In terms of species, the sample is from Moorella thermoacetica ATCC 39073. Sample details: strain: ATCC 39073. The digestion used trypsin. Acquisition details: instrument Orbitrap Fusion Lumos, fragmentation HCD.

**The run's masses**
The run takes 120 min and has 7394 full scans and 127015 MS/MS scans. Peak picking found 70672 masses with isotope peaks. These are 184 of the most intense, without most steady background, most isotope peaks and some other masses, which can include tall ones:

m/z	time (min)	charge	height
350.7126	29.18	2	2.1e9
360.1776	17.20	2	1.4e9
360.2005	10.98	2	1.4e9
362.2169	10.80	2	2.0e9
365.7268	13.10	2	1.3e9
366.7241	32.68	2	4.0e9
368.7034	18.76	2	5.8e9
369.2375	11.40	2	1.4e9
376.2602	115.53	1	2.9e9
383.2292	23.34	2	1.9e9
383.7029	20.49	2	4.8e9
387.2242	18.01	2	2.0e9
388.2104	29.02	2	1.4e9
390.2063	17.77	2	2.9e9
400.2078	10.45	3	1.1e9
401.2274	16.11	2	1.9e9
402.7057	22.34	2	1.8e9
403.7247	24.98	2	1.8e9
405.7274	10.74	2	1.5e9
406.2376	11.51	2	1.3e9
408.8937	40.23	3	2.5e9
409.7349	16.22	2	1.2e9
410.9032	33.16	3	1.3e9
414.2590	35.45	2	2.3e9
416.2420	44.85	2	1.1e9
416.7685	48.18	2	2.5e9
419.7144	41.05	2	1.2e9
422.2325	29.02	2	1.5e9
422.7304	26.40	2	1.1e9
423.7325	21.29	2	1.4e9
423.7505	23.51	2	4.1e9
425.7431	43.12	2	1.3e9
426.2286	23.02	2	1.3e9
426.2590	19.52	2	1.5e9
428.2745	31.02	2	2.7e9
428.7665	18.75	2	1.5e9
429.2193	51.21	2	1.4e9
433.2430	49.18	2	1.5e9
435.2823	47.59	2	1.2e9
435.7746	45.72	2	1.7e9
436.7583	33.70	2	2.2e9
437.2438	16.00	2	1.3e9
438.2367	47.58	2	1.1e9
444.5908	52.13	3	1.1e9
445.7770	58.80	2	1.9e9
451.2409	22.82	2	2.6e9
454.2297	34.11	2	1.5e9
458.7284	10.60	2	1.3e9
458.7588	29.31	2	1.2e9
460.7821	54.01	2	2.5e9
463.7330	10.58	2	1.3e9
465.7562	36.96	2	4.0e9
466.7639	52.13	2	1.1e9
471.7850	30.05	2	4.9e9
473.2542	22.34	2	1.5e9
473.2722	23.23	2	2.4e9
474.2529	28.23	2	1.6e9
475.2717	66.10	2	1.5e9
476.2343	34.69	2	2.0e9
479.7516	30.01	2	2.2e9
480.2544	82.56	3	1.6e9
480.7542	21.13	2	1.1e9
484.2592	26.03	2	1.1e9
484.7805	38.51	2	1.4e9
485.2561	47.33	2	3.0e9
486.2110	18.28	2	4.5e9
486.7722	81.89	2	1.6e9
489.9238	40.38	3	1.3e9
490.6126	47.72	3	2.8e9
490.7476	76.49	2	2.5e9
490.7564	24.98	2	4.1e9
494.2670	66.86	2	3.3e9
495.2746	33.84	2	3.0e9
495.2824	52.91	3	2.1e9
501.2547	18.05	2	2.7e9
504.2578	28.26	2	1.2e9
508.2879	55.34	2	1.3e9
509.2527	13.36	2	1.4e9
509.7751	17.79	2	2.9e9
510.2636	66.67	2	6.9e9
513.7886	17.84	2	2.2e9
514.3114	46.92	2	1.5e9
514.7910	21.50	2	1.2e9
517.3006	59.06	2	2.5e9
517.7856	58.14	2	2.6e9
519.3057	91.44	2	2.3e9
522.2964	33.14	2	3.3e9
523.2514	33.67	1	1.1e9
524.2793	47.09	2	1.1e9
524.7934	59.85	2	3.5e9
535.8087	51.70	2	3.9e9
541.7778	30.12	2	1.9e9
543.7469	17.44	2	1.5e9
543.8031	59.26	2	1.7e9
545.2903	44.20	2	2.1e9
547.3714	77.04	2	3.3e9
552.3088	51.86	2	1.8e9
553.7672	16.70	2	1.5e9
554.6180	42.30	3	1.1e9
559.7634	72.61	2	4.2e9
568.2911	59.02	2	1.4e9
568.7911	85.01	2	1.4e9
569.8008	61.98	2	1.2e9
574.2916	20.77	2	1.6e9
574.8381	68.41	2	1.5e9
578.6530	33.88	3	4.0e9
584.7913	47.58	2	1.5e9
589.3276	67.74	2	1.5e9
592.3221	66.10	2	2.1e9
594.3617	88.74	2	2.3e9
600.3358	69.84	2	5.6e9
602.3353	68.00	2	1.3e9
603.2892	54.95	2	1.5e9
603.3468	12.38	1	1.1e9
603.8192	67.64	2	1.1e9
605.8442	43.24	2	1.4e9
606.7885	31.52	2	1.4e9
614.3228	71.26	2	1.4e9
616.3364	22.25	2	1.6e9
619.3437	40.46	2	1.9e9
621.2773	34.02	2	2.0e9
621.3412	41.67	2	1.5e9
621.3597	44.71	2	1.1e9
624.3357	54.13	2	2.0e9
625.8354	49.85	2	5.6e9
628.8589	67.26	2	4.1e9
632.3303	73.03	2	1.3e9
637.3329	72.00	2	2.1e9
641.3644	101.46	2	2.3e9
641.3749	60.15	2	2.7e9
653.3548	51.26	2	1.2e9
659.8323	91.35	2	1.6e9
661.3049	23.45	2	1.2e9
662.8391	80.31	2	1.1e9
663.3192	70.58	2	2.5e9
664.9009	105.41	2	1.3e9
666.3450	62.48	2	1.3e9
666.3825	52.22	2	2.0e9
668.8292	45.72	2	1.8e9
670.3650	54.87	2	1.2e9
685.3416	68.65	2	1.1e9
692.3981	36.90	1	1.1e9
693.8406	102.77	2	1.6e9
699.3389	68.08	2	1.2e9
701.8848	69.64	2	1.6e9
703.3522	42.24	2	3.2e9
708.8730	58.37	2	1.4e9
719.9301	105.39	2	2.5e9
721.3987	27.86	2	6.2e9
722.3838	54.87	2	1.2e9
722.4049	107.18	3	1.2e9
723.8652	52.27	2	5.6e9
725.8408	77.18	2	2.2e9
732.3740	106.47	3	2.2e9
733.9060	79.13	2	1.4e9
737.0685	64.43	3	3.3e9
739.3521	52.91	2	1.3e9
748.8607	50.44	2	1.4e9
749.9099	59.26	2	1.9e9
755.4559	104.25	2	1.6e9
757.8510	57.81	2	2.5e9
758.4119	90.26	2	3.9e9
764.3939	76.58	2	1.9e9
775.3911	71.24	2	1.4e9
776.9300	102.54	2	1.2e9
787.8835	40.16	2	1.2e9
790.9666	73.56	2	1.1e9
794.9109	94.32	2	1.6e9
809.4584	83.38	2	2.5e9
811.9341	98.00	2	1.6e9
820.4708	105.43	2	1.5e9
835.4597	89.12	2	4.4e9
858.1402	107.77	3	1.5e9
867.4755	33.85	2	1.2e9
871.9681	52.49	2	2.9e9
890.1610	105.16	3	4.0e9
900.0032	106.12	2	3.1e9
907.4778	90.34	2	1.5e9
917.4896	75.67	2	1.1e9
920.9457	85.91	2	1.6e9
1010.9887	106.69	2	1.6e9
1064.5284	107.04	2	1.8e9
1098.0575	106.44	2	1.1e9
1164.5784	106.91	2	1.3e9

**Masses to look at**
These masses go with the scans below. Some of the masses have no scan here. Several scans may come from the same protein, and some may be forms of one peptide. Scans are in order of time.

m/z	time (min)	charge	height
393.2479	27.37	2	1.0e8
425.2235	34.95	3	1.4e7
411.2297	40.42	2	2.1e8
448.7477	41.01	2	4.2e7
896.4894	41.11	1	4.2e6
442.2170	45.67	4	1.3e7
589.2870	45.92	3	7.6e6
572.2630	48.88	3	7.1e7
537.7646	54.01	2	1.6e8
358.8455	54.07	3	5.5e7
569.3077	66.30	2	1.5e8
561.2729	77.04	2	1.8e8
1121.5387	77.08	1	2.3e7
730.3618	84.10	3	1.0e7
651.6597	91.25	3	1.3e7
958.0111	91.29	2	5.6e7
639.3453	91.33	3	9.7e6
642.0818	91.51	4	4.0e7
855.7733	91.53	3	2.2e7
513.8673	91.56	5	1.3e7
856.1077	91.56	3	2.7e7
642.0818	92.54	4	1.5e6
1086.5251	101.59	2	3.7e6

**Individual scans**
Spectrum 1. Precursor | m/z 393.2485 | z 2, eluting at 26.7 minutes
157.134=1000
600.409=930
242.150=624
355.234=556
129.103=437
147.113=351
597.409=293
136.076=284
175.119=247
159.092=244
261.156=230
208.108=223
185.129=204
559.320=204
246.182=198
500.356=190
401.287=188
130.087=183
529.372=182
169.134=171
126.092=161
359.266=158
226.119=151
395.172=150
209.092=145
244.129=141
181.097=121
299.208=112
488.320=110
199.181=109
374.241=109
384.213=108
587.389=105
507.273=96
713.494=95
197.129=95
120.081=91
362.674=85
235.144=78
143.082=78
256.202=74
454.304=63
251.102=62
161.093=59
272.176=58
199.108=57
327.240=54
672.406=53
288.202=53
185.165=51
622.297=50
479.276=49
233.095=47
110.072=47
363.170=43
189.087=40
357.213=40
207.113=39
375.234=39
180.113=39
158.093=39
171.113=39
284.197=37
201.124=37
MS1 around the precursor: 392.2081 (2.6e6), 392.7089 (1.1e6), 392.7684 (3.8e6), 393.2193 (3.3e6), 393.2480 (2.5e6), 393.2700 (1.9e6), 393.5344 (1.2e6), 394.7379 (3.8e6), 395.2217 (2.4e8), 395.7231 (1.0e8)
Matched peaks: 175.119 y1 +R; 288.202 y2 +L; 401.287 y3 +I; 500.356 y4 +V; 597.409 y5 +P; 299.208 y5(2+); 189.087 b2 +ST; 158.093 y1-NH3; 161.093 a2
Proposed peptides: {"STPVILR": "likely, 80%"}

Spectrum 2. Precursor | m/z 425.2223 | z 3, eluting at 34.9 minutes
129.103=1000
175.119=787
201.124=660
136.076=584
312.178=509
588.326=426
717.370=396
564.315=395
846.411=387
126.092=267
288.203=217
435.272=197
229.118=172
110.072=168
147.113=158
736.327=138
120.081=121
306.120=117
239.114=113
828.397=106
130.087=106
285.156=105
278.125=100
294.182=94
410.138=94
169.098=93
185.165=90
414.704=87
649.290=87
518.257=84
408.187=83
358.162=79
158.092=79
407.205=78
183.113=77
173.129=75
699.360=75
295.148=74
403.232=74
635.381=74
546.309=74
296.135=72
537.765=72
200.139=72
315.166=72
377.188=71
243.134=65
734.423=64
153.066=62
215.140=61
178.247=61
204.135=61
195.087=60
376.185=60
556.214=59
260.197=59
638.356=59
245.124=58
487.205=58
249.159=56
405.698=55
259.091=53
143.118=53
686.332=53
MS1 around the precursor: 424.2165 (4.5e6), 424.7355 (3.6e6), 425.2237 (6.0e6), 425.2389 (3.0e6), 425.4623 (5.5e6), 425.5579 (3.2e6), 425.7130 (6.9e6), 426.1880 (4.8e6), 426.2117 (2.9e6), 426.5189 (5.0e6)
Matched peaks: 175.119 y1 +R; 312.178 y2 +H; 588.326 y4 +YL; 717.370 y5 +E; 846.411 y6 +E; 537.765 y8(2+) +DL; 200.139 b2 +AK; 315.166 b3 +D; 686.332 b6 +LEE; 158.092 y1-NH3; 295.148 y2-NH3; 699.360 y5-H2O; 828.397 y6-H2O; 414.704 y6-H2O(2+); 183.113 b2-NH3; 358.162 int(DLE); 487.205 int(DLEE); 110.072 immonium H; 136.076 immonium Y
Proposed peptides: {"AKDLEEYLHR": "confident, 98%"}
Protein: Threonine--tRNA ligase (thrS, Q2RHM9)

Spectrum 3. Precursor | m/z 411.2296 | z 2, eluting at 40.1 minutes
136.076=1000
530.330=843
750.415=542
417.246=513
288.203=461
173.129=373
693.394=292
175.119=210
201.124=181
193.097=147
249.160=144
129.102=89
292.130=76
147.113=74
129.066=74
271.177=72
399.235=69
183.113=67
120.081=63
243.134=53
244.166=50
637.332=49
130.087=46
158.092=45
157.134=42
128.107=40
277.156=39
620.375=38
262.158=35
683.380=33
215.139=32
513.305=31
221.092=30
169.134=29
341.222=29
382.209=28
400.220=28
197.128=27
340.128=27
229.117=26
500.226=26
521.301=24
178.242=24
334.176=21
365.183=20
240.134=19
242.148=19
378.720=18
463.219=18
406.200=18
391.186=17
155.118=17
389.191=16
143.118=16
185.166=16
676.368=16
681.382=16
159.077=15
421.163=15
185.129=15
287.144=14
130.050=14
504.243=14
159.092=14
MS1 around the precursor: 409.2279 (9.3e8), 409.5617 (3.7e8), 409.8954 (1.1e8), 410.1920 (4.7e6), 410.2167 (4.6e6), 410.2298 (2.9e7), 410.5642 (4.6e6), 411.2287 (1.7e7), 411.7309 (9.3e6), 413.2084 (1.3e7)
Matched peaks: 175.119 y1 +R; 288.203 y2 +I; 417.246 y3 +E; 530.330 y4 +L; 693.394 y5 +Y; 750.415 y6 +G; 129.066 b2 +AG; 292.130 b3 +Y; 158.092 y1-NH3; 271.177 y2-NH3; 399.235 y3-H2O; 400.220 y3-NH3; 513.305 y4-NH3; 676.368 y5-NH3; 193.097 int(GY-CO); 215.139 int(LE-CO); 221.092 int(GY); 243.134 int(LE); 249.160 int(YL-CO); 277.156 int(YL); 334.176 int(GYL); 406.200 int(YLE); 463.219 int(GYLE); 136.076 immonium Y
Proposed peptides: {"AGYLEIR": "confident, 99%"}
Protein: Threonine--tRNA ligase (thrS, Q2RHM9)

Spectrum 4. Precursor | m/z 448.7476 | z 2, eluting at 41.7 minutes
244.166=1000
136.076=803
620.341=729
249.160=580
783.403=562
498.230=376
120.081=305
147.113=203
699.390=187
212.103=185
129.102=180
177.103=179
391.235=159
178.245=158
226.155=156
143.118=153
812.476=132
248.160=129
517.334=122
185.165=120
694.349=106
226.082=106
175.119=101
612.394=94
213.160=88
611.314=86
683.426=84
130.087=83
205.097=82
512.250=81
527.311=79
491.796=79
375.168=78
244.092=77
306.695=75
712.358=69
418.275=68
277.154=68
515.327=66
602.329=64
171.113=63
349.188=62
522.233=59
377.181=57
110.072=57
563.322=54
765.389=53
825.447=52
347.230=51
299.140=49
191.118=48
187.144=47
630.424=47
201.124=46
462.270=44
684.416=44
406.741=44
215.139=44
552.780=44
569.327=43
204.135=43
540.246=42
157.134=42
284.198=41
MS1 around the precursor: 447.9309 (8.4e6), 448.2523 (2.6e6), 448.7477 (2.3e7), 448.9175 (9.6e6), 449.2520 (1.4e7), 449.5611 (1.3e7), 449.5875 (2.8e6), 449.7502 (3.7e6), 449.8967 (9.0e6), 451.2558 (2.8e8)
Matched peaks: 147.113 y1 +K; 244.166 y2 +P; 391.235 y3 +F; 462.270 y4 +A; 563.322 y5 +T; 620.341 y6 +G; 783.403 y7 +Y; 277.154 b2 +IY; 129.102 y1-H2O; 130.087 y1-NH3; 226.155 y2-H2O; 602.329 y6-H2O; 765.389 y7-H2O; 249.160 a2; 377.181 int(GTAF); 120.081 immonium F; 136.076 immonium Y
Proposed peptides: {"IYGTAFPK": "confident, 99%"}
Protein: Threonine--tRNA ligase (thrS, Q2RHM9)

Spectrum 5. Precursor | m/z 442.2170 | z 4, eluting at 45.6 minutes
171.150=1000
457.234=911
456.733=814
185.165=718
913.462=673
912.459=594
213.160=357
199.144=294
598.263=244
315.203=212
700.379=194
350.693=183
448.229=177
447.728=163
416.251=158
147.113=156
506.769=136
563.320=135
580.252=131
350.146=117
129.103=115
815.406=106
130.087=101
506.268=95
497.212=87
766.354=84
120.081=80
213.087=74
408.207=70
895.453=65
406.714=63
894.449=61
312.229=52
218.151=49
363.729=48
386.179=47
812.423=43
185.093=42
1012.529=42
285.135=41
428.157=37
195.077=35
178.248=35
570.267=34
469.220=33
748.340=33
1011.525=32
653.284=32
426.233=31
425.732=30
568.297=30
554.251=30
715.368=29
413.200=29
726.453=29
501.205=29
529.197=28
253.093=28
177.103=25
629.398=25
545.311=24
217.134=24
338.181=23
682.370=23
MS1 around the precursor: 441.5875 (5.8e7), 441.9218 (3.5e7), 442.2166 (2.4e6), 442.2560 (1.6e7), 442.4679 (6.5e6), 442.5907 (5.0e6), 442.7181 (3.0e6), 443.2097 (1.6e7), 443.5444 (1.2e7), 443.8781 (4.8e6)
Matched peaks: 147.113 y1 +K; 568.297 y4 +FHH; 715.368 y5 +F; 812.423 y6 +P; 406.714 y6(2+); 338.181 b3 +SLH; 653.284 b6 +EEG; 129.103 y1-H2O; 130.087 y1-NH3; 120.081 immonium F
Proposed peptides: {"SLHEEGPGFPFFHHK": "probable, 90%"}
Protein: Threonine--tRNA ligase (thrS, Q2RHM9)

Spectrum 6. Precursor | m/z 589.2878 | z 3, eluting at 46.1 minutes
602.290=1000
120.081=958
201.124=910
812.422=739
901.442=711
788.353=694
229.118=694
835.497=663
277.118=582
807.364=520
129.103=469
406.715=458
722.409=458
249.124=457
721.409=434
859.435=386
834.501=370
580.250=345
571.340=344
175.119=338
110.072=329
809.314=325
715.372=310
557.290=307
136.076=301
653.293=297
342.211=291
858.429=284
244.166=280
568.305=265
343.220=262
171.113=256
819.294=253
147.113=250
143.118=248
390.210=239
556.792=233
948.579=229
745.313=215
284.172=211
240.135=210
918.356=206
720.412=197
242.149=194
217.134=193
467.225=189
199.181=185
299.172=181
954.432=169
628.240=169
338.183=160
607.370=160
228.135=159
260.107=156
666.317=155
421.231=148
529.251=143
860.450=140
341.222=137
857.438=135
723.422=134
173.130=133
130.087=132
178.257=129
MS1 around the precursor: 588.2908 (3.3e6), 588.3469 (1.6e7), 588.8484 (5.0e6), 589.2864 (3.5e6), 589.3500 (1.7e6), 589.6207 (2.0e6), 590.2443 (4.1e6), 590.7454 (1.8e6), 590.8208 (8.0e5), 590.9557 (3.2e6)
Same neutral mass as scan 5, at another charge and at about the same time. Recurring here: scan 5's b3, b6, y1, y4, y5, y6 and y6(2+).
Matched peaks: 147.113 y1 +K; 284.172 y2 +H; 421.231 y3 +H; 568.305 y4 +F; 715.372 y5 +F; 812.422 y6 +P; 406.715 y6(2+); 557.290 y9(2+) +PGF; 201.124 b2 +SL; 338.183 b3 +H; 467.225 b4 +E; 653.293 b6 +EG; 807.364 b8 +PG; 954.432 b9 +F; 129.103 y1-H2O; 130.087 y1-NH3; 173.130 a2; 666.317 int(PFFHH); 110.072 immonium H; 120.081 immonium F
Proposed peptides: {"SLHEEGPGFPFFHHK": "confident, 99%"}
Protein: Threonine--tRNA ligase (thrS, Q2RHM9)

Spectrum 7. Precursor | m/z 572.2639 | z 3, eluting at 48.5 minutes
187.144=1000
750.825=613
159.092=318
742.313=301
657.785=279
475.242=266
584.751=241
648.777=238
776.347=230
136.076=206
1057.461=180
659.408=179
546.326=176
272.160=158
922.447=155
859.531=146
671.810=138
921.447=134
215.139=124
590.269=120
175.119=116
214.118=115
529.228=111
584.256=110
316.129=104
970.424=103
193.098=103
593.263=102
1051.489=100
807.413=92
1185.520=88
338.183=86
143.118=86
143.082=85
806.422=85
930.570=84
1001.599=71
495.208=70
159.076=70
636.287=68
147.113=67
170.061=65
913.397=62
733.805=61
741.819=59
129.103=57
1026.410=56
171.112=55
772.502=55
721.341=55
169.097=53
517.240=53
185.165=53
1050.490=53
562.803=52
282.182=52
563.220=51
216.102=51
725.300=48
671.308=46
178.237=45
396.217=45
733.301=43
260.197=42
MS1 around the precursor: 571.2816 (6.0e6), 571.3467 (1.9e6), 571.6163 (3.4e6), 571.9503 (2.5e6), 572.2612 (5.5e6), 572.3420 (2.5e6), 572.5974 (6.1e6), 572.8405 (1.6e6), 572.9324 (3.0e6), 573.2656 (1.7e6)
Matched peaks: 175.119 y1 +R; 338.183 y2 +Y; 475.242 y3 +H; 590.269 y4 +D; 776.347 y5 +W; 970.424 y7 +GH; 1057.461 y8 +S; 1185.520 y9 +Q; 593.263 y9(2+); 657.785 y10(2+) +E; 750.825 y11(2+) +W; 215.139 b2 +TL; 584.256 y9-H2O(2+); 584.751 y9-NH3(2+); 648.777 y10-H2O(2+); 741.819 y11-H2O(2+); 742.313 y11-NH3(2+); 187.144 a2; 316.129 int(WE); 136.076 immonium Y; 159.092 immonium W
Proposed peptides: {"TLWEQSGHWDHYR": "confident, 99%"}
Protein: Threonine--tRNA ligase (thrS, Q2RHM9)
Probably mixed in: AAAASILGTQIK [z=2] - 143.082 b2; 147.113 y1; 214.118 b3; 260.197 y2; 546.326 y5; 659.408 y6; 859.531 y8; 1001.599 y10

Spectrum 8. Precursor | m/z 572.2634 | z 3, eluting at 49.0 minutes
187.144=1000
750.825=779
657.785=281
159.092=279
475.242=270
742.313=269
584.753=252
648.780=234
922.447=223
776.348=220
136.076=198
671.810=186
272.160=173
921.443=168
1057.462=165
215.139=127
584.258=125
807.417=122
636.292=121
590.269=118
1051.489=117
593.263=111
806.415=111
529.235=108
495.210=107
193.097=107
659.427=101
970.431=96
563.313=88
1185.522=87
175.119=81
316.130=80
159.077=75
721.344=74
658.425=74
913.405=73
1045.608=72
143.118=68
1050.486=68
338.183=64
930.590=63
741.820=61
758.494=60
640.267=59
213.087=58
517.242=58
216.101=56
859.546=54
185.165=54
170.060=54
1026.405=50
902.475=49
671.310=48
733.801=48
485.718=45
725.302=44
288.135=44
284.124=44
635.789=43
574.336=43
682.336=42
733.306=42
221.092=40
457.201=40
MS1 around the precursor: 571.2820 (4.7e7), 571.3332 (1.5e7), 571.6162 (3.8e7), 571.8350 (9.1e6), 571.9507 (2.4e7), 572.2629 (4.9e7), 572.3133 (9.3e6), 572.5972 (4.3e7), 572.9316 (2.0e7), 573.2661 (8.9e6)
Same precursor as scan 7. Recurring here: scan 7's y4, y5, y7, y8, y9, y9(2+), y10(2+) and y11(2+).
Matched peaks: 175.119 y1 +R; 338.183 y2 +Y; 475.242 y3 +H; 590.269 y4 +D; 776.348 y5 +W; 913.405 y6 +H; 970.431 y7 +G; 485.718 y7(2+); 1057.462 y8 +S; 529.235 y8(2+); 1185.522 y9 +Q; 593.263 y9(2+); 657.785 y10(2+) +E; 750.825 y11(2+) +W; 215.139 b2 +TL; 584.258 y9-H2O(2+); 584.753 y9-NH3(2+); 648.780 y10-H2O(2+); 741.820 y11-H2O(2+); 742.313 y11-NH3(2+); 187.144 a2; 288.135 int(WE-CO); 316.130 int(WE); 136.076 immonium Y; 159.092 immonium W
Proposed peptides: {"TLWEQSGHWDHYR": "confident, 99%"}
Protein: Threonine--tRNA ligase (thrS, Q2RHM9)
Probably mixed in: TGLVAGYEDGSFRPDK [z=3] - 159.077 b2; 272.160 b3; 806.415 y7; 921.443 y8; 1050.486 y9

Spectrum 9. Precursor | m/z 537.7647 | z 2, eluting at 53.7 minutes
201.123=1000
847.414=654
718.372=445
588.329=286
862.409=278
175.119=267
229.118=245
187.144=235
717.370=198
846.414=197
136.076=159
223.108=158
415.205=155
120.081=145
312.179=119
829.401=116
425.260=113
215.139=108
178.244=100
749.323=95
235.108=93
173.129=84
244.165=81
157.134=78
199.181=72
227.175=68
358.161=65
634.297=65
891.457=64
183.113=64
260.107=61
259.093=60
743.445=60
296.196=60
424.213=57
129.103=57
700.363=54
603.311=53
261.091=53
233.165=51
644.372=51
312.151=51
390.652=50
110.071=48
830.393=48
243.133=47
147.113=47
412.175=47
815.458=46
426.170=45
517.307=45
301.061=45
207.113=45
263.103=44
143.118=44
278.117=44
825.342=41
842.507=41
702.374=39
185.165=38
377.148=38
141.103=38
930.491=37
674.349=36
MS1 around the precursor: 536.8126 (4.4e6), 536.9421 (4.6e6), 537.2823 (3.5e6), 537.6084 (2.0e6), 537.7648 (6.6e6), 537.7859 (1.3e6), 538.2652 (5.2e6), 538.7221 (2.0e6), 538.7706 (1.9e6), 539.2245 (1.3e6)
Relative to scan 2, this peptide measures about 199.13 Da lighter. Recurring here: that scan's y1, y2, y4, y5 and y6.
Matched peaks: 175.119 y1 +R; 312.179 y2 +H; 425.260 y3 +L; 588.329 y4 +Y; 717.370 y5 +E; 846.414 y6 +E; 229.118 b2 +DL; 358.161 b3 +E; 201.123 a2; 110.071 immonium H; 136.076 immonium Y
Proposed peptides: {"DLEEYLHR": "confident, 99%"}
Protein: Threonine--tRNA ligase (thrS, Q2RHM9)

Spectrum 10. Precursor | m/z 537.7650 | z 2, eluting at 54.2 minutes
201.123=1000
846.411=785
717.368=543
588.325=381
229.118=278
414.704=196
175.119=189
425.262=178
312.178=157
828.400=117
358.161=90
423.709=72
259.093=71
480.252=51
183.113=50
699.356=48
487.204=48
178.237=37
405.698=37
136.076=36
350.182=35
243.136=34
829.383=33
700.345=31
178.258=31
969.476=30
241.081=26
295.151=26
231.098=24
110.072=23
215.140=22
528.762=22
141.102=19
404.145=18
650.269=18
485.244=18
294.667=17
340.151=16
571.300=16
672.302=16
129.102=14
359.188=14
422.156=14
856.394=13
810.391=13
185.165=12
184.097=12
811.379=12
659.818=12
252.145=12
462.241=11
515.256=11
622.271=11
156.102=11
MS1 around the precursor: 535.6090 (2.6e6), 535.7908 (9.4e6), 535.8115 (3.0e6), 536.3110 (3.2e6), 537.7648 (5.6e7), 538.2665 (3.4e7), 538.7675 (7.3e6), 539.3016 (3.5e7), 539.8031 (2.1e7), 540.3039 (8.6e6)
The same precursor as scan 9 and at about the same time. Recurring here: scan 9's b2, b3, y1, y2, y3, y4, y5 and y6.
Matched peaks: 175.119 y1 +R; 312.178 y2 +H; 425.262 y3 +L; 588.325 y4 +Y; 294.667 y4(2+); 717.368 y5 +E; 359.188 y5(2+); 846.411 y6 +E; 423.709 y6(2+); 480.252 y7(2+) +L; 229.118 b2 +DL; 358.161 b3 +E; 487.204 b4 +E; 650.269 b5 +Y; 295.151 y2-NH3; 571.300 y4-NH3; 699.356 y5-H2O; 700.345 y5-NH3; 350.182 y5-H2O(2+); 828.400 y6-H2O; 829.383 y6-NH3; 414.704 y6-H2O(2+); 340.151 b3-H2O; 201.123 a2; 622.271 a5; 528.762 p-H2O(2+); 215.140 int(LE-CO); 231.098 int(EE-CO); 241.081 int(EE-H2O); 243.136 int(LE); 259.093 int(EE); 404.145 int(EEY-H2O); 422.156 int(EEY); 110.072 immonium H; 136.076 immonium Y
Proposed peptides: {"DLEEYLHR": "confident, 99%"}
Protein: Threonine--tRNA ligase (thrS, Q2RHM9)

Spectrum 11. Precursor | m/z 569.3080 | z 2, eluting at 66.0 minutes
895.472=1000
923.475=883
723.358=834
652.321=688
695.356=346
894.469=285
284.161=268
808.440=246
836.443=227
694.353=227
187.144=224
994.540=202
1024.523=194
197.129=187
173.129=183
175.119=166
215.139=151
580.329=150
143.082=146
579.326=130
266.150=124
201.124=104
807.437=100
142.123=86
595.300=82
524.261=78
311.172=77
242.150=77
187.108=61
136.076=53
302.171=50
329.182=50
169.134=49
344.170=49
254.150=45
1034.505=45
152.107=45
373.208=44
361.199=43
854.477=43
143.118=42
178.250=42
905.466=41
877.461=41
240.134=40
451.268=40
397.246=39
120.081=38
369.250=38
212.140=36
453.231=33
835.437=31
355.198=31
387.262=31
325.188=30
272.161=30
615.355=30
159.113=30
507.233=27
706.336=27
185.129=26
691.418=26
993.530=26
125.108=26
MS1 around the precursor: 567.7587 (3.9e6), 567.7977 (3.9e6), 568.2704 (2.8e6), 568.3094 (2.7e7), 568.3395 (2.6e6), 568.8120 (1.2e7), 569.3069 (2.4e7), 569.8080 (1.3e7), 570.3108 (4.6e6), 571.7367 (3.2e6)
Matched peaks: 175.119 y1 +R; 361.199 y2 +W; 524.261 y3 +Y; 595.300 y4 +A; 652.321 y5 +G; 723.358 y6 +A; 836.443 y7 +L; 923.475 y8 +S; 1024.523 y9 +T; 215.139 b2 +LT; 302.171 b3 +S; 344.170 y2-NH3; 507.233 y3-NH3; 706.336 y6-NH3; 905.466 y8-H2O; 453.231 y8-H2O(2+); 197.129 b2-H2O; 284.161 b3-H2O; 397.246 b4-H2O; 187.144 a2; 173.129 int(SL-CO); 185.129 int(LA); 201.124 int(SL); 254.150 int(SLA-H2O); 272.161 int(SLA); 373.208 int(TSLA); 136.076 immonium Y
Proposed peptides: {"LTSLAGAYWR": "confident, 99%"}
Protein: Threonine--tRNA ligase (thrS, Q2RHM9)
Probably mixed in: AAVSIDQYLR [z=2] - 143.082 b2; 242.150 b3; 329.182 b4; 451.268 y3; 579.326 y4; 694.353 y5; 807.437 y6; 894.469 y7

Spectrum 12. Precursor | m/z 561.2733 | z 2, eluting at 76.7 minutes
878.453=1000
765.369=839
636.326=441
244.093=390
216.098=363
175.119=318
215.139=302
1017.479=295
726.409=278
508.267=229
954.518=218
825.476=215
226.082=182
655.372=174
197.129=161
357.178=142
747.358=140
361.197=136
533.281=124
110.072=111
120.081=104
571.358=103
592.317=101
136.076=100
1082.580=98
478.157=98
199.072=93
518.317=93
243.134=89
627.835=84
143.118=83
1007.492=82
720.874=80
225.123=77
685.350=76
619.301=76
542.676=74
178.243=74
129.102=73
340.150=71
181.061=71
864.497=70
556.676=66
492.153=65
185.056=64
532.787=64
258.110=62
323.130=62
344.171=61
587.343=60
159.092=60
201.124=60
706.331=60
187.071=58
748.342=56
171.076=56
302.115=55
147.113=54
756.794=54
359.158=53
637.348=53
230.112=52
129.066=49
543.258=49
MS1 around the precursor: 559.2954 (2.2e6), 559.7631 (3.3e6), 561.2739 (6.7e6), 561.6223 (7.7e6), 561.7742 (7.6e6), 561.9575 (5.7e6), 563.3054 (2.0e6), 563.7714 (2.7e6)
Matched peaks: 175.119 y1 +R; 361.197 y2 +W; 508.267 y3 +F; 636.326 y4 +Q; 765.369 y5 +E; 878.453 y6 +L; 1007.492 y7 +E; 244.093 b2 +NE; 357.178 b3 +L; 344.171 y2-NH3; 619.301 y4-NH3; 747.358 y5-H2O; 748.342 y5-NH3; 226.082 b2-H2O; 340.150 b3-NH3; 216.098 a2; 230.112 int(EQ-CO); 258.110 int(EQ); 120.081 immonium F; 159.092 immonium W
Proposed peptides: {"NELEQFWR": "confident, 99%"}
Protein: Threonine--tRNA ligase (thrS, Q2RHM9)
Probably mixed in: ELADATQEVAHMVIR [z=3] - 243.134 b2; 655.372 y5; 726.409 y6; 825.476 y7; 954.518 y8; 1082.580 y9

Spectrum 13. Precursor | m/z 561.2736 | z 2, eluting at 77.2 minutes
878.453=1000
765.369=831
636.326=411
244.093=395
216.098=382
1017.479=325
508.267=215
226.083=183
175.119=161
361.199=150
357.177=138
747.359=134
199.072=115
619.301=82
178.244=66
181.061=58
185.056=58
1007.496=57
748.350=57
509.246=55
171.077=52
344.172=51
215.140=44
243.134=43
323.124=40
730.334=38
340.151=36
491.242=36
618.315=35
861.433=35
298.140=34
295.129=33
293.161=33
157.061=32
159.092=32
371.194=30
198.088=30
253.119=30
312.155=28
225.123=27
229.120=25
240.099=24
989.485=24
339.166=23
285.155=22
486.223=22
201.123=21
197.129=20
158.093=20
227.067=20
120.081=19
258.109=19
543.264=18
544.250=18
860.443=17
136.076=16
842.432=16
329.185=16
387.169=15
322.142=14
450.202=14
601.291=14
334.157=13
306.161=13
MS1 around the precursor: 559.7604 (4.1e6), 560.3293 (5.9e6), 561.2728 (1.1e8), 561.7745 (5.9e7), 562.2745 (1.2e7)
The same precursor as scan 12 and at about the same time. Shared peaks include that scan's b3, y1, y2, y3, y4, y5, y6 and y7.
Matched peaks: 175.119 y1 +R; 361.199 y2 +W; 508.267 y3 +F; 636.326 y4 +Q; 765.369 y5 +E; 878.453 y6 +L; 1007.496 y7 +E; 244.093 b2 +NE; 357.177 b3 +L; 486.223 b4 +E; 158.093 y1-NH3; 344.172 y2-NH3; 491.242 y3-NH3; 618.315 y4-H2O; 619.301 y4-NH3; 747.359 y5-H2O; 748.350 y5-NH3; 860.443 y6-H2O; 861.433 y6-NH3; 989.485 y7-H2O; 226.083 b2-H2O; 227.067 b2-NH3; 339.166 b3-H2O; 340.151 b3-NH3; 216.098 a2; 329.185 a3; 215.140 int(EL-CO); 225.123 int(EL-H2O); 240.099 int(EQ-H2O); 243.134 int(EL); 258.109 int(EQ); 306.161 int(FW-CO); 334.157 int(FW); 371.194 int(LEQ); 120.081 immonium F; 159.092 immonium W
Proposed peptides: {"NELEQFWR": "confident, 99%"}
Protein: Threonine--tRNA ligase (thrS, Q2RHM9)

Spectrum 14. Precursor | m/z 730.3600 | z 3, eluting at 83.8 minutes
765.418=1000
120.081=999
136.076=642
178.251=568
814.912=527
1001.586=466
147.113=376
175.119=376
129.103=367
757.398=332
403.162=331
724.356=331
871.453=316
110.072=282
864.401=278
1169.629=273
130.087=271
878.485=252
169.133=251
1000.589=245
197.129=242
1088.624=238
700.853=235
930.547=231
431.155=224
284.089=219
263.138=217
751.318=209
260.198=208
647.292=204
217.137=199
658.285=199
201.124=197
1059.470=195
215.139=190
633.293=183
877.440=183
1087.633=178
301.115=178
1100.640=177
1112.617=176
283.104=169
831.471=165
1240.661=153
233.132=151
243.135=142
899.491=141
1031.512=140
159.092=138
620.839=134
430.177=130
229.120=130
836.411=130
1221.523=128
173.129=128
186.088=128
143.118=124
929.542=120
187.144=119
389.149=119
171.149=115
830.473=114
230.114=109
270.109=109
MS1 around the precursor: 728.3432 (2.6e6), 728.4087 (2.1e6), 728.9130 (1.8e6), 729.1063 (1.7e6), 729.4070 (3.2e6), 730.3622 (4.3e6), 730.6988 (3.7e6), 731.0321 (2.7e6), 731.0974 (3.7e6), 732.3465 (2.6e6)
Matched peaks: 147.113 y1 +K; 260.198 y2 +L; 765.418 y7; 1112.617 y10 +PHL; 1169.629 y11 +G; 1240.661 y12 +A; 620.839 y12(2+); 700.853 y13(2+) +C[Carbamidomethyl]; 757.398 y14(2+) +L; 814.912 y15(2+) +D; 871.453 y16(2+) +I; 186.088 b2 +QG; 301.115 b3 +D; 129.103 y1-H2O; 130.087 y1-NH3; 283.104 b3-H2O; 284.089 b3-NH3; 430.177 b4-H2O; 431.155 b4-NH3; 658.285 b6-H2O; 1059.470 b10-H2O; 647.292 b12-H2O(2+); 724.356 p-H2O(3+); 201.124 int(ID-CO); 229.120 int(ID); 389.149 int(DLC[Carbamidomethyl]); 110.072 immonium H; 120.081 immonium F; 136.076 immonium Y
Proposed peptides: {"QGDFIDLC[Carbamidomethyl]AGPHLPSTGYLK": "confident, 99%"}
Protein: Threonine--tRNA ligase (thrS, Q2RHM9)

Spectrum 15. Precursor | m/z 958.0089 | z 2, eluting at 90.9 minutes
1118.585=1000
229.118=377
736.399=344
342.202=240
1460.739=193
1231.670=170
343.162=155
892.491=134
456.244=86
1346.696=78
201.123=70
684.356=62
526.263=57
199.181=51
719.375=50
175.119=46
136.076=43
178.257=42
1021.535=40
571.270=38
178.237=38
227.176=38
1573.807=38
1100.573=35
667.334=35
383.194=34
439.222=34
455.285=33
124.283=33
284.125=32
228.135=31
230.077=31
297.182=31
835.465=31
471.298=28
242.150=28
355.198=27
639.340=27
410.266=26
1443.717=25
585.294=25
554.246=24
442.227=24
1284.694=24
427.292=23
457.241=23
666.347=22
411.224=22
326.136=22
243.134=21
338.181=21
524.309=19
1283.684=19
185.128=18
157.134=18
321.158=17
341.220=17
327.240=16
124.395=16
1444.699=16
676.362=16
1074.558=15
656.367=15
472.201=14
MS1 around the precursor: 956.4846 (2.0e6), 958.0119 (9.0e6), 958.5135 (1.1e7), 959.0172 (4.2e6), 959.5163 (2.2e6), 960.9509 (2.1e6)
Matched peaks: 175.119 y1 +R; 338.181 y2 +Y; 526.263 y4 +ST; 639.340 y5 +I; 736.399 y6 +P; 835.465 y7 +V; 892.491 y8 +G; 1021.535 y9 +E; 1118.585 y10 +P; 1231.670 y11 +L; 1346.696 y12 +D; 1460.739 y13 +N; 229.118 b2 +VE; 342.202 b3 +L; 455.285 b4 +I; 684.356 b6 +ND; 321.158 y2-NH3; 719.375 y6-NH3; 1100.573 y10-H2O; 1443.717 y13-NH3; 666.347 b6-H2O; 667.334 b6-NH3; 201.123 a2; 427.292 a4; 199.181 int(LI-CO); 227.176 int(LI); 228.135 int(IN); 230.077 int(ND); 243.134 int(EL); 284.125 int(PEG); 341.220 int(LIN); 343.162 int(IND); 383.194 int(PEGV); 456.244 int(LIND); 136.076 immonium Y
Proposed peptides: {"VELINDLPEGVPISTYR": "confident, 99%"}
Protein: Threonine--tRNA ligase (thrS, Q2RHM9)

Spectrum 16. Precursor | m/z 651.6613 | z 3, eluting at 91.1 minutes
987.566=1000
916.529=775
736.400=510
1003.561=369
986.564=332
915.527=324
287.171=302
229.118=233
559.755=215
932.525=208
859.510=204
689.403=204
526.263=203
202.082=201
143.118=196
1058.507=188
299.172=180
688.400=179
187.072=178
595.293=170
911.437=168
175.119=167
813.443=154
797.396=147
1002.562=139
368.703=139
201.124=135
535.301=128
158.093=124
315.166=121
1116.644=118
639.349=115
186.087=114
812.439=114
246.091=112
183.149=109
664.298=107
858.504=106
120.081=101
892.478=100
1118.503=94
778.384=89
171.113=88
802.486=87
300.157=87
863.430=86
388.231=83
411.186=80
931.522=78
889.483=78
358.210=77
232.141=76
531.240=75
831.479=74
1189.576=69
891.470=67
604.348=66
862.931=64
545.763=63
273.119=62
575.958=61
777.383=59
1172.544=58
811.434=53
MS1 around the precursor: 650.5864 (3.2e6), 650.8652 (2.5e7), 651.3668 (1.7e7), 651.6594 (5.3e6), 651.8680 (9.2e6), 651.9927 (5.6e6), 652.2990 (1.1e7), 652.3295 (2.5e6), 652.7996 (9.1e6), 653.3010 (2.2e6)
Matched peaks: 175.119 y1 +R; 526.263 y4 +STY; 639.349 y5 +I; 736.400 y6 +P; 368.703 y6(2+); 862.931 y15(2+); 229.118 b2 +VE; 1118.503 b10; 158.093 y1-NH3; 201.124 a2; 863.430 y15(2+)+i
Proposed peptides: {"VELINDLPEGVPISTYR with a calcium ion in place of two protons (+37.947 Da) (unlocalised)": "possible, 40%"}
Protein: Threonine--tRNA ligase (thrS, Q2RHM9), if the peptide is right

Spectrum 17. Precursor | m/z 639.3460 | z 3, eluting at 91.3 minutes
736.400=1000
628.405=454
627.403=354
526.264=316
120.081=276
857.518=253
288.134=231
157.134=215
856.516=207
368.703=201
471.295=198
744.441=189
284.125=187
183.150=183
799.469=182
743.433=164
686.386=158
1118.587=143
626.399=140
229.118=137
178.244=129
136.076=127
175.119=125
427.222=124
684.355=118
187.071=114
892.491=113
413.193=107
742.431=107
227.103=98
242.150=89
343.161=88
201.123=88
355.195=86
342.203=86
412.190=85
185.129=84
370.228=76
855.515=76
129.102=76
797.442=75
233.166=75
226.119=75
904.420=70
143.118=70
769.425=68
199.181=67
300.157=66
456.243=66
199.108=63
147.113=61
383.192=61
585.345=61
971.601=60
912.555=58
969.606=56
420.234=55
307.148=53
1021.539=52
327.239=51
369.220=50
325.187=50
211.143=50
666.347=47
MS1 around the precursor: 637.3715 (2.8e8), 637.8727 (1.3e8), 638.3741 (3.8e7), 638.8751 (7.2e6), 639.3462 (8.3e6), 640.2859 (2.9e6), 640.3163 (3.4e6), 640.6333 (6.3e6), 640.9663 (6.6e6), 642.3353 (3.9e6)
Matched peaks: 175.119 y1 +R; 526.264 y4 +STY; 736.400 y6 +PI; 368.703 y6(2+); 892.491 y8 +GV; 1021.539 y9 +E; 1118.587 y10 +P; 229.118 b2 +VE; 342.203 b3 +L; 684.355 b6 +IND; 797.442 b7 +L; 666.347 b6-H2O; 201.123 a2; 284.125 int(PEG); 343.161 int(IND); 383.192 int(PEGV); 456.243 int(LIND); 136.076 immonium Y
Proposed peptides: {"VELINDLPEGVPISTYR selected as M+1": "confident, 99%"}
Protein: Threonine--tRNA ligase (thrS, Q2RHM9)

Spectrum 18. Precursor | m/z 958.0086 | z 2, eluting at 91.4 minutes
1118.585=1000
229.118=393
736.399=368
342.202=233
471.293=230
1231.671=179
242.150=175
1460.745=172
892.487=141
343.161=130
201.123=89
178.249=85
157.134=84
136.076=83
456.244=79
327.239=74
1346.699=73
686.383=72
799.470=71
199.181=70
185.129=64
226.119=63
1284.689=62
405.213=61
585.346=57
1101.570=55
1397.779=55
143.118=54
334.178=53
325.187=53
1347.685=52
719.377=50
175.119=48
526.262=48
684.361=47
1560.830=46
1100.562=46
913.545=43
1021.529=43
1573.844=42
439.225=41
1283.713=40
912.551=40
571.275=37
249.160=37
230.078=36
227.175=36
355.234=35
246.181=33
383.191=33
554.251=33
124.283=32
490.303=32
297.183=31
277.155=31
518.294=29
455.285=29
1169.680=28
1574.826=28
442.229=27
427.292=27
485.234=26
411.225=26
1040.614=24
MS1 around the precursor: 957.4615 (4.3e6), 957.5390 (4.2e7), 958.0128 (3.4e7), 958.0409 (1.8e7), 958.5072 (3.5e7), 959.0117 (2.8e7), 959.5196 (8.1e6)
The same precursor as scan 15 and at about the same time. Shared peaks include scan 15's y4, y6, y8, y9, y10, y11, y12 and y13.
Matched peaks: 175.119 y1 +R; 439.225 y3 +TY; 526.262 y4 +S; 736.399 y6 +PI; 892.487 y8 +GV; 1021.529 y9 +E; 1118.585 y10 +P; 1231.671 y11 +L; 1346.699 y12 +D; 1460.745 y13 +N; 1573.844 y14 +I; 229.118 b2 +VE; 342.202 b3 +L; 455.285 b4 +I; 684.361 b6 +ND; 719.377 y6-NH3; 1100.562 y10-H2O; 1101.570 y10-NH3; 1560.830 b15-NH3; 201.123 a2; 427.292 a4; 199.181 int(LI-CO); 227.175 int(LI); 230.078 int(ND); 343.161 int(IND); 383.191 int(PEGV); 456.244 int(LIND); 136.076 immonium Y
Proposed peptides: {"VELINDLPEGVPISTYR": "confident, 99%"}
Protein: Threonine--tRNA ligase (thrS, Q2RHM9)
Probably mixed in: AIGIYLDQQLLTNPQVK [z=2] - 185.129 b2; 242.150 b3; 246.181 y2; 355.234 b4; 471.293 y4; 518.294 b5; 686.383 y6; 799.470 y7; 912.551 y8; 1040.614 y9

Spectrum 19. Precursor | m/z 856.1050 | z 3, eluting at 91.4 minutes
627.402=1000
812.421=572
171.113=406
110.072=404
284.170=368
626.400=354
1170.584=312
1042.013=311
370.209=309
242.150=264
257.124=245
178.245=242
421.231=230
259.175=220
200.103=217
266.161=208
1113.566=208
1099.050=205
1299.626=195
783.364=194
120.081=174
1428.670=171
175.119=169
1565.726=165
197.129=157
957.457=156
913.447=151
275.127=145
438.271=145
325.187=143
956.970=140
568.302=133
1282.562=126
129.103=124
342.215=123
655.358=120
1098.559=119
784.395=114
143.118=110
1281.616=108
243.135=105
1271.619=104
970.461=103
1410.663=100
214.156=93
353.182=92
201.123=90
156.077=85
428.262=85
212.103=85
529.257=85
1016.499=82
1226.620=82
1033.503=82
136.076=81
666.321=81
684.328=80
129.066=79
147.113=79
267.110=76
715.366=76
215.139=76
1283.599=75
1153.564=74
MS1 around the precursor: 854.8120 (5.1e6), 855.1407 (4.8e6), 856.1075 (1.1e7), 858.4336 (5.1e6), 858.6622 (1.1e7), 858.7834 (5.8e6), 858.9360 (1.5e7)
Matched peaks: 147.113 y1 +K; 284.170 y2 +H; 421.231 y3 +H; 568.302 y4 +F; 715.366 y5 +F; 812.421 y6 +P; 1016.499 y8 +GF; 1113.566 y9 +P; 1170.584 y10 +G; 1299.626 y11 +E; 1428.670 y12 +E; 1565.726 y13 +H; 783.364 y13(2+); 956.970 y16(2+) +FSL; 1042.013 y18(2+) +GI; 1098.559 y19(2+) +L; 1226.620 y22(2+) +GAQ; 171.113 b2 +LG; 242.150 b3 +A; 370.209 b4 +Q; 129.103 y1-H2O; 266.161 y2-H2O; 1153.564 y10-NH3; 1281.616 y11-H2O; 1410.663 y12-H2O; 1033.503 y18-NH3(2+); 353.182 b4-NH3; 143.118 a2; 214.156 a3; 342.215 a4; 129.066 int(GA); 200.103 int(AQ); 201.123 int(SL); 212.103 int(GPG); 257.124 int(GAQ); 267.110 int(HE); 275.127 int(HH); 529.257 int(PFFH); 110.072 immonium H; 120.081 immonium F
Proposed peptides: {"LGAQLGIFSLHEEGPGFPFFHHK selected as M+1": "confident, 99%"}
Protein: Threonine--tRNA ligase (thrS, Q2RHM9)

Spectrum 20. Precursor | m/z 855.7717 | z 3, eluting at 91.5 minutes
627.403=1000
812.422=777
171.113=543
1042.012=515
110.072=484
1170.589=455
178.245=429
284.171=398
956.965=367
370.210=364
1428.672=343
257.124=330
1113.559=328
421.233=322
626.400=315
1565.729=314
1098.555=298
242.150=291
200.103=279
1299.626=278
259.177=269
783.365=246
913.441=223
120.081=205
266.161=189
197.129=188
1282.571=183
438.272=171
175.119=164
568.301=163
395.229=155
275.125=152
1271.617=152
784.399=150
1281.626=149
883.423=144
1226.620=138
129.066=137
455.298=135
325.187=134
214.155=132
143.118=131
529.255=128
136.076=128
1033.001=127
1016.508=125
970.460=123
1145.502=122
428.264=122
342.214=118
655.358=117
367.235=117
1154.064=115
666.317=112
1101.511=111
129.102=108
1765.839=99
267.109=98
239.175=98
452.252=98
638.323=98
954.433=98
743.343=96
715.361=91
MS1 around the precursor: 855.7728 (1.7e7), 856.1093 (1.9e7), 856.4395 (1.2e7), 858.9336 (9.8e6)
Against scan 6, this peptide measures about 799.45 Da heavier. The peaks in common include that scan's y2, y3, y4, y5 and y6.
Matched peaks: 284.171 y2 +HK; 421.233 y3 +H; 568.301 y4 +F; 715.361 y5 +F; 812.422 y6 +P; 1016.508 y8 +GF; 1113.559 y9 +P; 1170.589 y10 +G; 1299.626 y11 +E; 1428.672 y12 +E; 1565.729 y13 +H; 783.365 y13(2+); 1765.839 y15 +SL; 883.423 y15(2+); 956.965 y16(2+) +F; 1042.012 y18(2+) +GI; 1098.555 y19(2+) +L; 1226.620 y22(2+) +GAQ; 171.113 b2 +LG; 242.150 b3 +A; 370.210 b4 +Q; 129.102 y1-H2O; 266.161 y2-H2O; 1281.626 y11-H2O; 1033.001 y18-H2O(2+); 1154.064 y20-NH3(2+); 143.118 a2; 214.155 a3; 342.214 a4; 129.066 int(GA); 200.103 int(AQ); 257.124 int(GAQ); 267.109 int(HE); 275.125 int(HH); 529.255 int(PFFH); 666.317 int(PFFHH); 110.072 immonium H; 120.081 immonium F
Proposed peptides: {"LGAQLGIFSLHEEGPGFPFFHHK": "confident, 99%"}
Protein: Threonine--tRNA ligase (thrS, Q2RHM9)

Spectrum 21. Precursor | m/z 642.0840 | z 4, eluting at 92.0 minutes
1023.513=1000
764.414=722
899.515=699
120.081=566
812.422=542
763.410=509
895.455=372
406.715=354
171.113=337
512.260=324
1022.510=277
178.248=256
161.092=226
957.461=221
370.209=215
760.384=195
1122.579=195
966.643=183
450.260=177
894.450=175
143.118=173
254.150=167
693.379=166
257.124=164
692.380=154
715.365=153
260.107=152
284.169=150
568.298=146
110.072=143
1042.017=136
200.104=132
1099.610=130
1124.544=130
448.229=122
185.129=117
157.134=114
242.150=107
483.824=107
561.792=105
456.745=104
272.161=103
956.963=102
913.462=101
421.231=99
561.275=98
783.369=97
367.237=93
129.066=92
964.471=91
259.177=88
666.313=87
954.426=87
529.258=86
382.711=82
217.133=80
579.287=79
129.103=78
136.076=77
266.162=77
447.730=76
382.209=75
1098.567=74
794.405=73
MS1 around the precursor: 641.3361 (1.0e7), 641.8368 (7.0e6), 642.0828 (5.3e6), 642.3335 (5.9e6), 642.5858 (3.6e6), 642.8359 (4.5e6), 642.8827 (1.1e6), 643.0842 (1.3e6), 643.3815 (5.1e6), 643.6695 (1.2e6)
Same neutral mass as scan 20, in a different charge state and at about the same time. Recurring here: scan 20's y3, y4, y5, y6, y13(2+), y16(2+), y18(2+) and y19(2+).
Matched peaks: 284.169 y2 +HK; 421.231 y3 +H; 568.298 y4 +F; 715.365 y5 +F; 812.422 y6 +P; 406.715 y6(2+); 783.369 y13(2+); 956.963 y16(2+) +FSL; 1042.017 y18(2+) +GI; 1098.567 y19(2+) +L; 171.113 b2 +LG; 242.150 b3 +A; 370.209 b4 +Q; 129.103 y1-H2O; 266.162 y2-H2O; 143.118 a2; 257.124 int(GAQ); 529.258 int(PFFH); 666.313 int(PFFHH); 110.072 immonium H; 120.081 immonium F; 957.461 y16(2+)+i
Proposed peptides: {"LGAQLGIFSLHEEGPGFPFFHHK": "confident, 99%"}
Protein: Threonine--tRNA ligase (thrS, Q2RHM9)

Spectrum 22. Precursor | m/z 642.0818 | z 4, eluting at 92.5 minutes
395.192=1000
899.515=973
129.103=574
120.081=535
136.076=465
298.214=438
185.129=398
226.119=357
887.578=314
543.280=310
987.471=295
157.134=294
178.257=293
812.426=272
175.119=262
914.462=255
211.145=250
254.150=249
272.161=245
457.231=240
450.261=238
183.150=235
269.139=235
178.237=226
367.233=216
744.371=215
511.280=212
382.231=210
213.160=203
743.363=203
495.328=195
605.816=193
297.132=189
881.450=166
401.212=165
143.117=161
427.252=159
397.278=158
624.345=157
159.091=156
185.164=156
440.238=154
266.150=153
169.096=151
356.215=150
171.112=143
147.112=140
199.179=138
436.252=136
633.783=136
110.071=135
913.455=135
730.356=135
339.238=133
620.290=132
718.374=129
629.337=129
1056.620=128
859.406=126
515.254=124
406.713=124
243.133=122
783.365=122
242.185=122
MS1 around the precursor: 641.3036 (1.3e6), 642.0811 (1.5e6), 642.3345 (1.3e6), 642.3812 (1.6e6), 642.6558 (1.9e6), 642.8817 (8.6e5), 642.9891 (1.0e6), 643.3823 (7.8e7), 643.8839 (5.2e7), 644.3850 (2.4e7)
Same neutral mass as scan 20, in a different charge state. Shared peaks include scan 20's b2, y6 and y13(2+).
Matched peaks: 147.112 y1 +K; 812.426 y6; 406.713 y6(2+); 783.365 y13(2+); 171.112 b2 +LG; 129.103 y1-H2O; 718.374 b14-NH3(2+); 143.117 a2; 110.071 immonium H; 120.081 immonium F
Proposed peptides: {"LGAQLGIFSLHEEGPGFPFFHHK": "possible, 60%"}
Protein: Threonine--tRNA ligase (thrS, Q2RHM9), if the peptide is right

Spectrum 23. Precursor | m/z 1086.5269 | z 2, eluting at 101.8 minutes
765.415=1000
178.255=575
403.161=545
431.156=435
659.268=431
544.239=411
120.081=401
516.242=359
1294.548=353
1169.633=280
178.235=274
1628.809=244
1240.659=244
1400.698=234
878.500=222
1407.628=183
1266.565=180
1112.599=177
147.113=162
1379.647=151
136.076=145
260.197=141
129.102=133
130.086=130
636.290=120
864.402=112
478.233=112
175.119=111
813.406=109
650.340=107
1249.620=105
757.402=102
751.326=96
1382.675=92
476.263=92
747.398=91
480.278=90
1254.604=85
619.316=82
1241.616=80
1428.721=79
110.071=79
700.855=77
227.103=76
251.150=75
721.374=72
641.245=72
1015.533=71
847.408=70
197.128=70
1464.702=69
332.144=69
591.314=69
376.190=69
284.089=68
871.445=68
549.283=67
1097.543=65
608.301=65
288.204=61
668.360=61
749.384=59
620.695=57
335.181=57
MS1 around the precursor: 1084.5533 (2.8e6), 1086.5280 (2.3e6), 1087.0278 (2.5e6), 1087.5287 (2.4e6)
Against scan 14, this peptide measures about 17.02 Da lighter. Shared peaks include that scan's y2, y7, y10, y11, y12, y13(2+), y14(2+) and y16(2+). Shifted by that mass: scan 14's b3 to 284.089.
Matched peaks: 147.113 y1 +K; 260.197 y2 +L; 480.278 y4 +GY; 668.360 y6 +ST; 765.415 y7 +P; 878.500 y8 +L; 1112.599 y10 +PH; 1169.633 y11 +G; 1240.659 y12 +A; 1400.698 y13 +C[Carbamidomethyl]; 700.855 y13(2+); 757.402 y14(2+) +L; 1628.809 y15 +D; 871.445 y16(2+) +I; 284.089 b3 +[Gln->pyro-Glu]-QGD; 431.156 b4 +F; 544.239 b5 +I; 659.268 b6 +D; 1294.548 b12; 1407.628 b13 +L; 129.102 y1-H2O; 130.086 y1-NH3; 650.340 y6-H2O; 747.398 y7-H2O; 1382.675 y13-H2O; 641.245 b6-H2O; 403.161 a4; 516.242 a5; 1379.647 a13; 251.150 int(HL); 110.071 immonium H; 120.081 immonium F; 136.076 immonium Y
Proposed peptides: {"[Gln->pyro-Glu]-QGDFIDLC[Carbamidomethyl]AGPHLPSTGYLK": "confident, 99%"}
Protein: Threonine--tRNA ligase (thrS, Q2RHM9)

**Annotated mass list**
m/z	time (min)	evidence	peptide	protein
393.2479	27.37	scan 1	STPVILR (uncertain)	-
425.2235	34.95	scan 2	AKDLEEYLHR	thrS
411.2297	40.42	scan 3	AGYLEIR	thrS
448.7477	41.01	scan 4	IYGTAFPK	thrS
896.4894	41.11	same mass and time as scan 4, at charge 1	IYGTAFPK	thrS
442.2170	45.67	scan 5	SLHEEGPGFPFFHHK	thrS
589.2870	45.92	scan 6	SLHEEGPGFPFFHHK	thrS
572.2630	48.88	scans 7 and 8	TLWEQSGHWDHYR	thrS
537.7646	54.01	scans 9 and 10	DLEEYLHR	thrS
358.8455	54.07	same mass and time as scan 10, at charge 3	DLEEYLHR	thrS
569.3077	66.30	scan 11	LTSLAGAYWR	thrS
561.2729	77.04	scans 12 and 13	NELEQFWR	thrS
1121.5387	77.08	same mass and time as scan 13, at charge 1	NELEQFWR	thrS
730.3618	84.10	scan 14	QGDFIDLC[Carbamidomethyl]AGPHLPSTGYLK	thrS
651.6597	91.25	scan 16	VELINDLPEGVPISTYR plus a calcium ion in place of two protons (+37.947 Da), site not determined (only a guess)	thrS, if the peptide is right
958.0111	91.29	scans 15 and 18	VELINDLPEGVPISTYR	thrS
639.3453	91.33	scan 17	VELINDLPEGVPISTYR selected as M+1	thrS
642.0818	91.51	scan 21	LGAQLGIFSLHEEGPGFPFFHHK	thrS
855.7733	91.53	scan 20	LGAQLGIFSLHEEGPGFPFFHHK	thrS
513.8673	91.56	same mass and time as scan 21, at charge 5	LGAQLGIFSLHEEGPGFPFFHHK	thrS
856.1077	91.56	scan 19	LGAQLGIFSLHEEGPGFPFFHHK selected as M+1	thrS
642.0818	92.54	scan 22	LGAQLGIFSLHEEGPGFPFFHHK (uncertain)	thrS, if the peptide is right
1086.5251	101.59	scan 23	[Gln->pyro-Glu]-QGDFIDLC[Carbamidomethyl]AGPHLPSTGYLK	thrS

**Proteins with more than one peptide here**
- Scans 2, 3, 4, 5, 6, 7, 8, 9, 10, 11, 12, 13, 14, 15, 17, 18, 19, 20, 21 and 23: 11 peptides of Threonine--tRNA ligase (thrS, Q2RHM9). These scans cover residues 156-192, 196-205, 216-233, 245-267, 273-280, 286-292 and 300-312 of its 633 residues. Scans 16 and 22 may belong here too.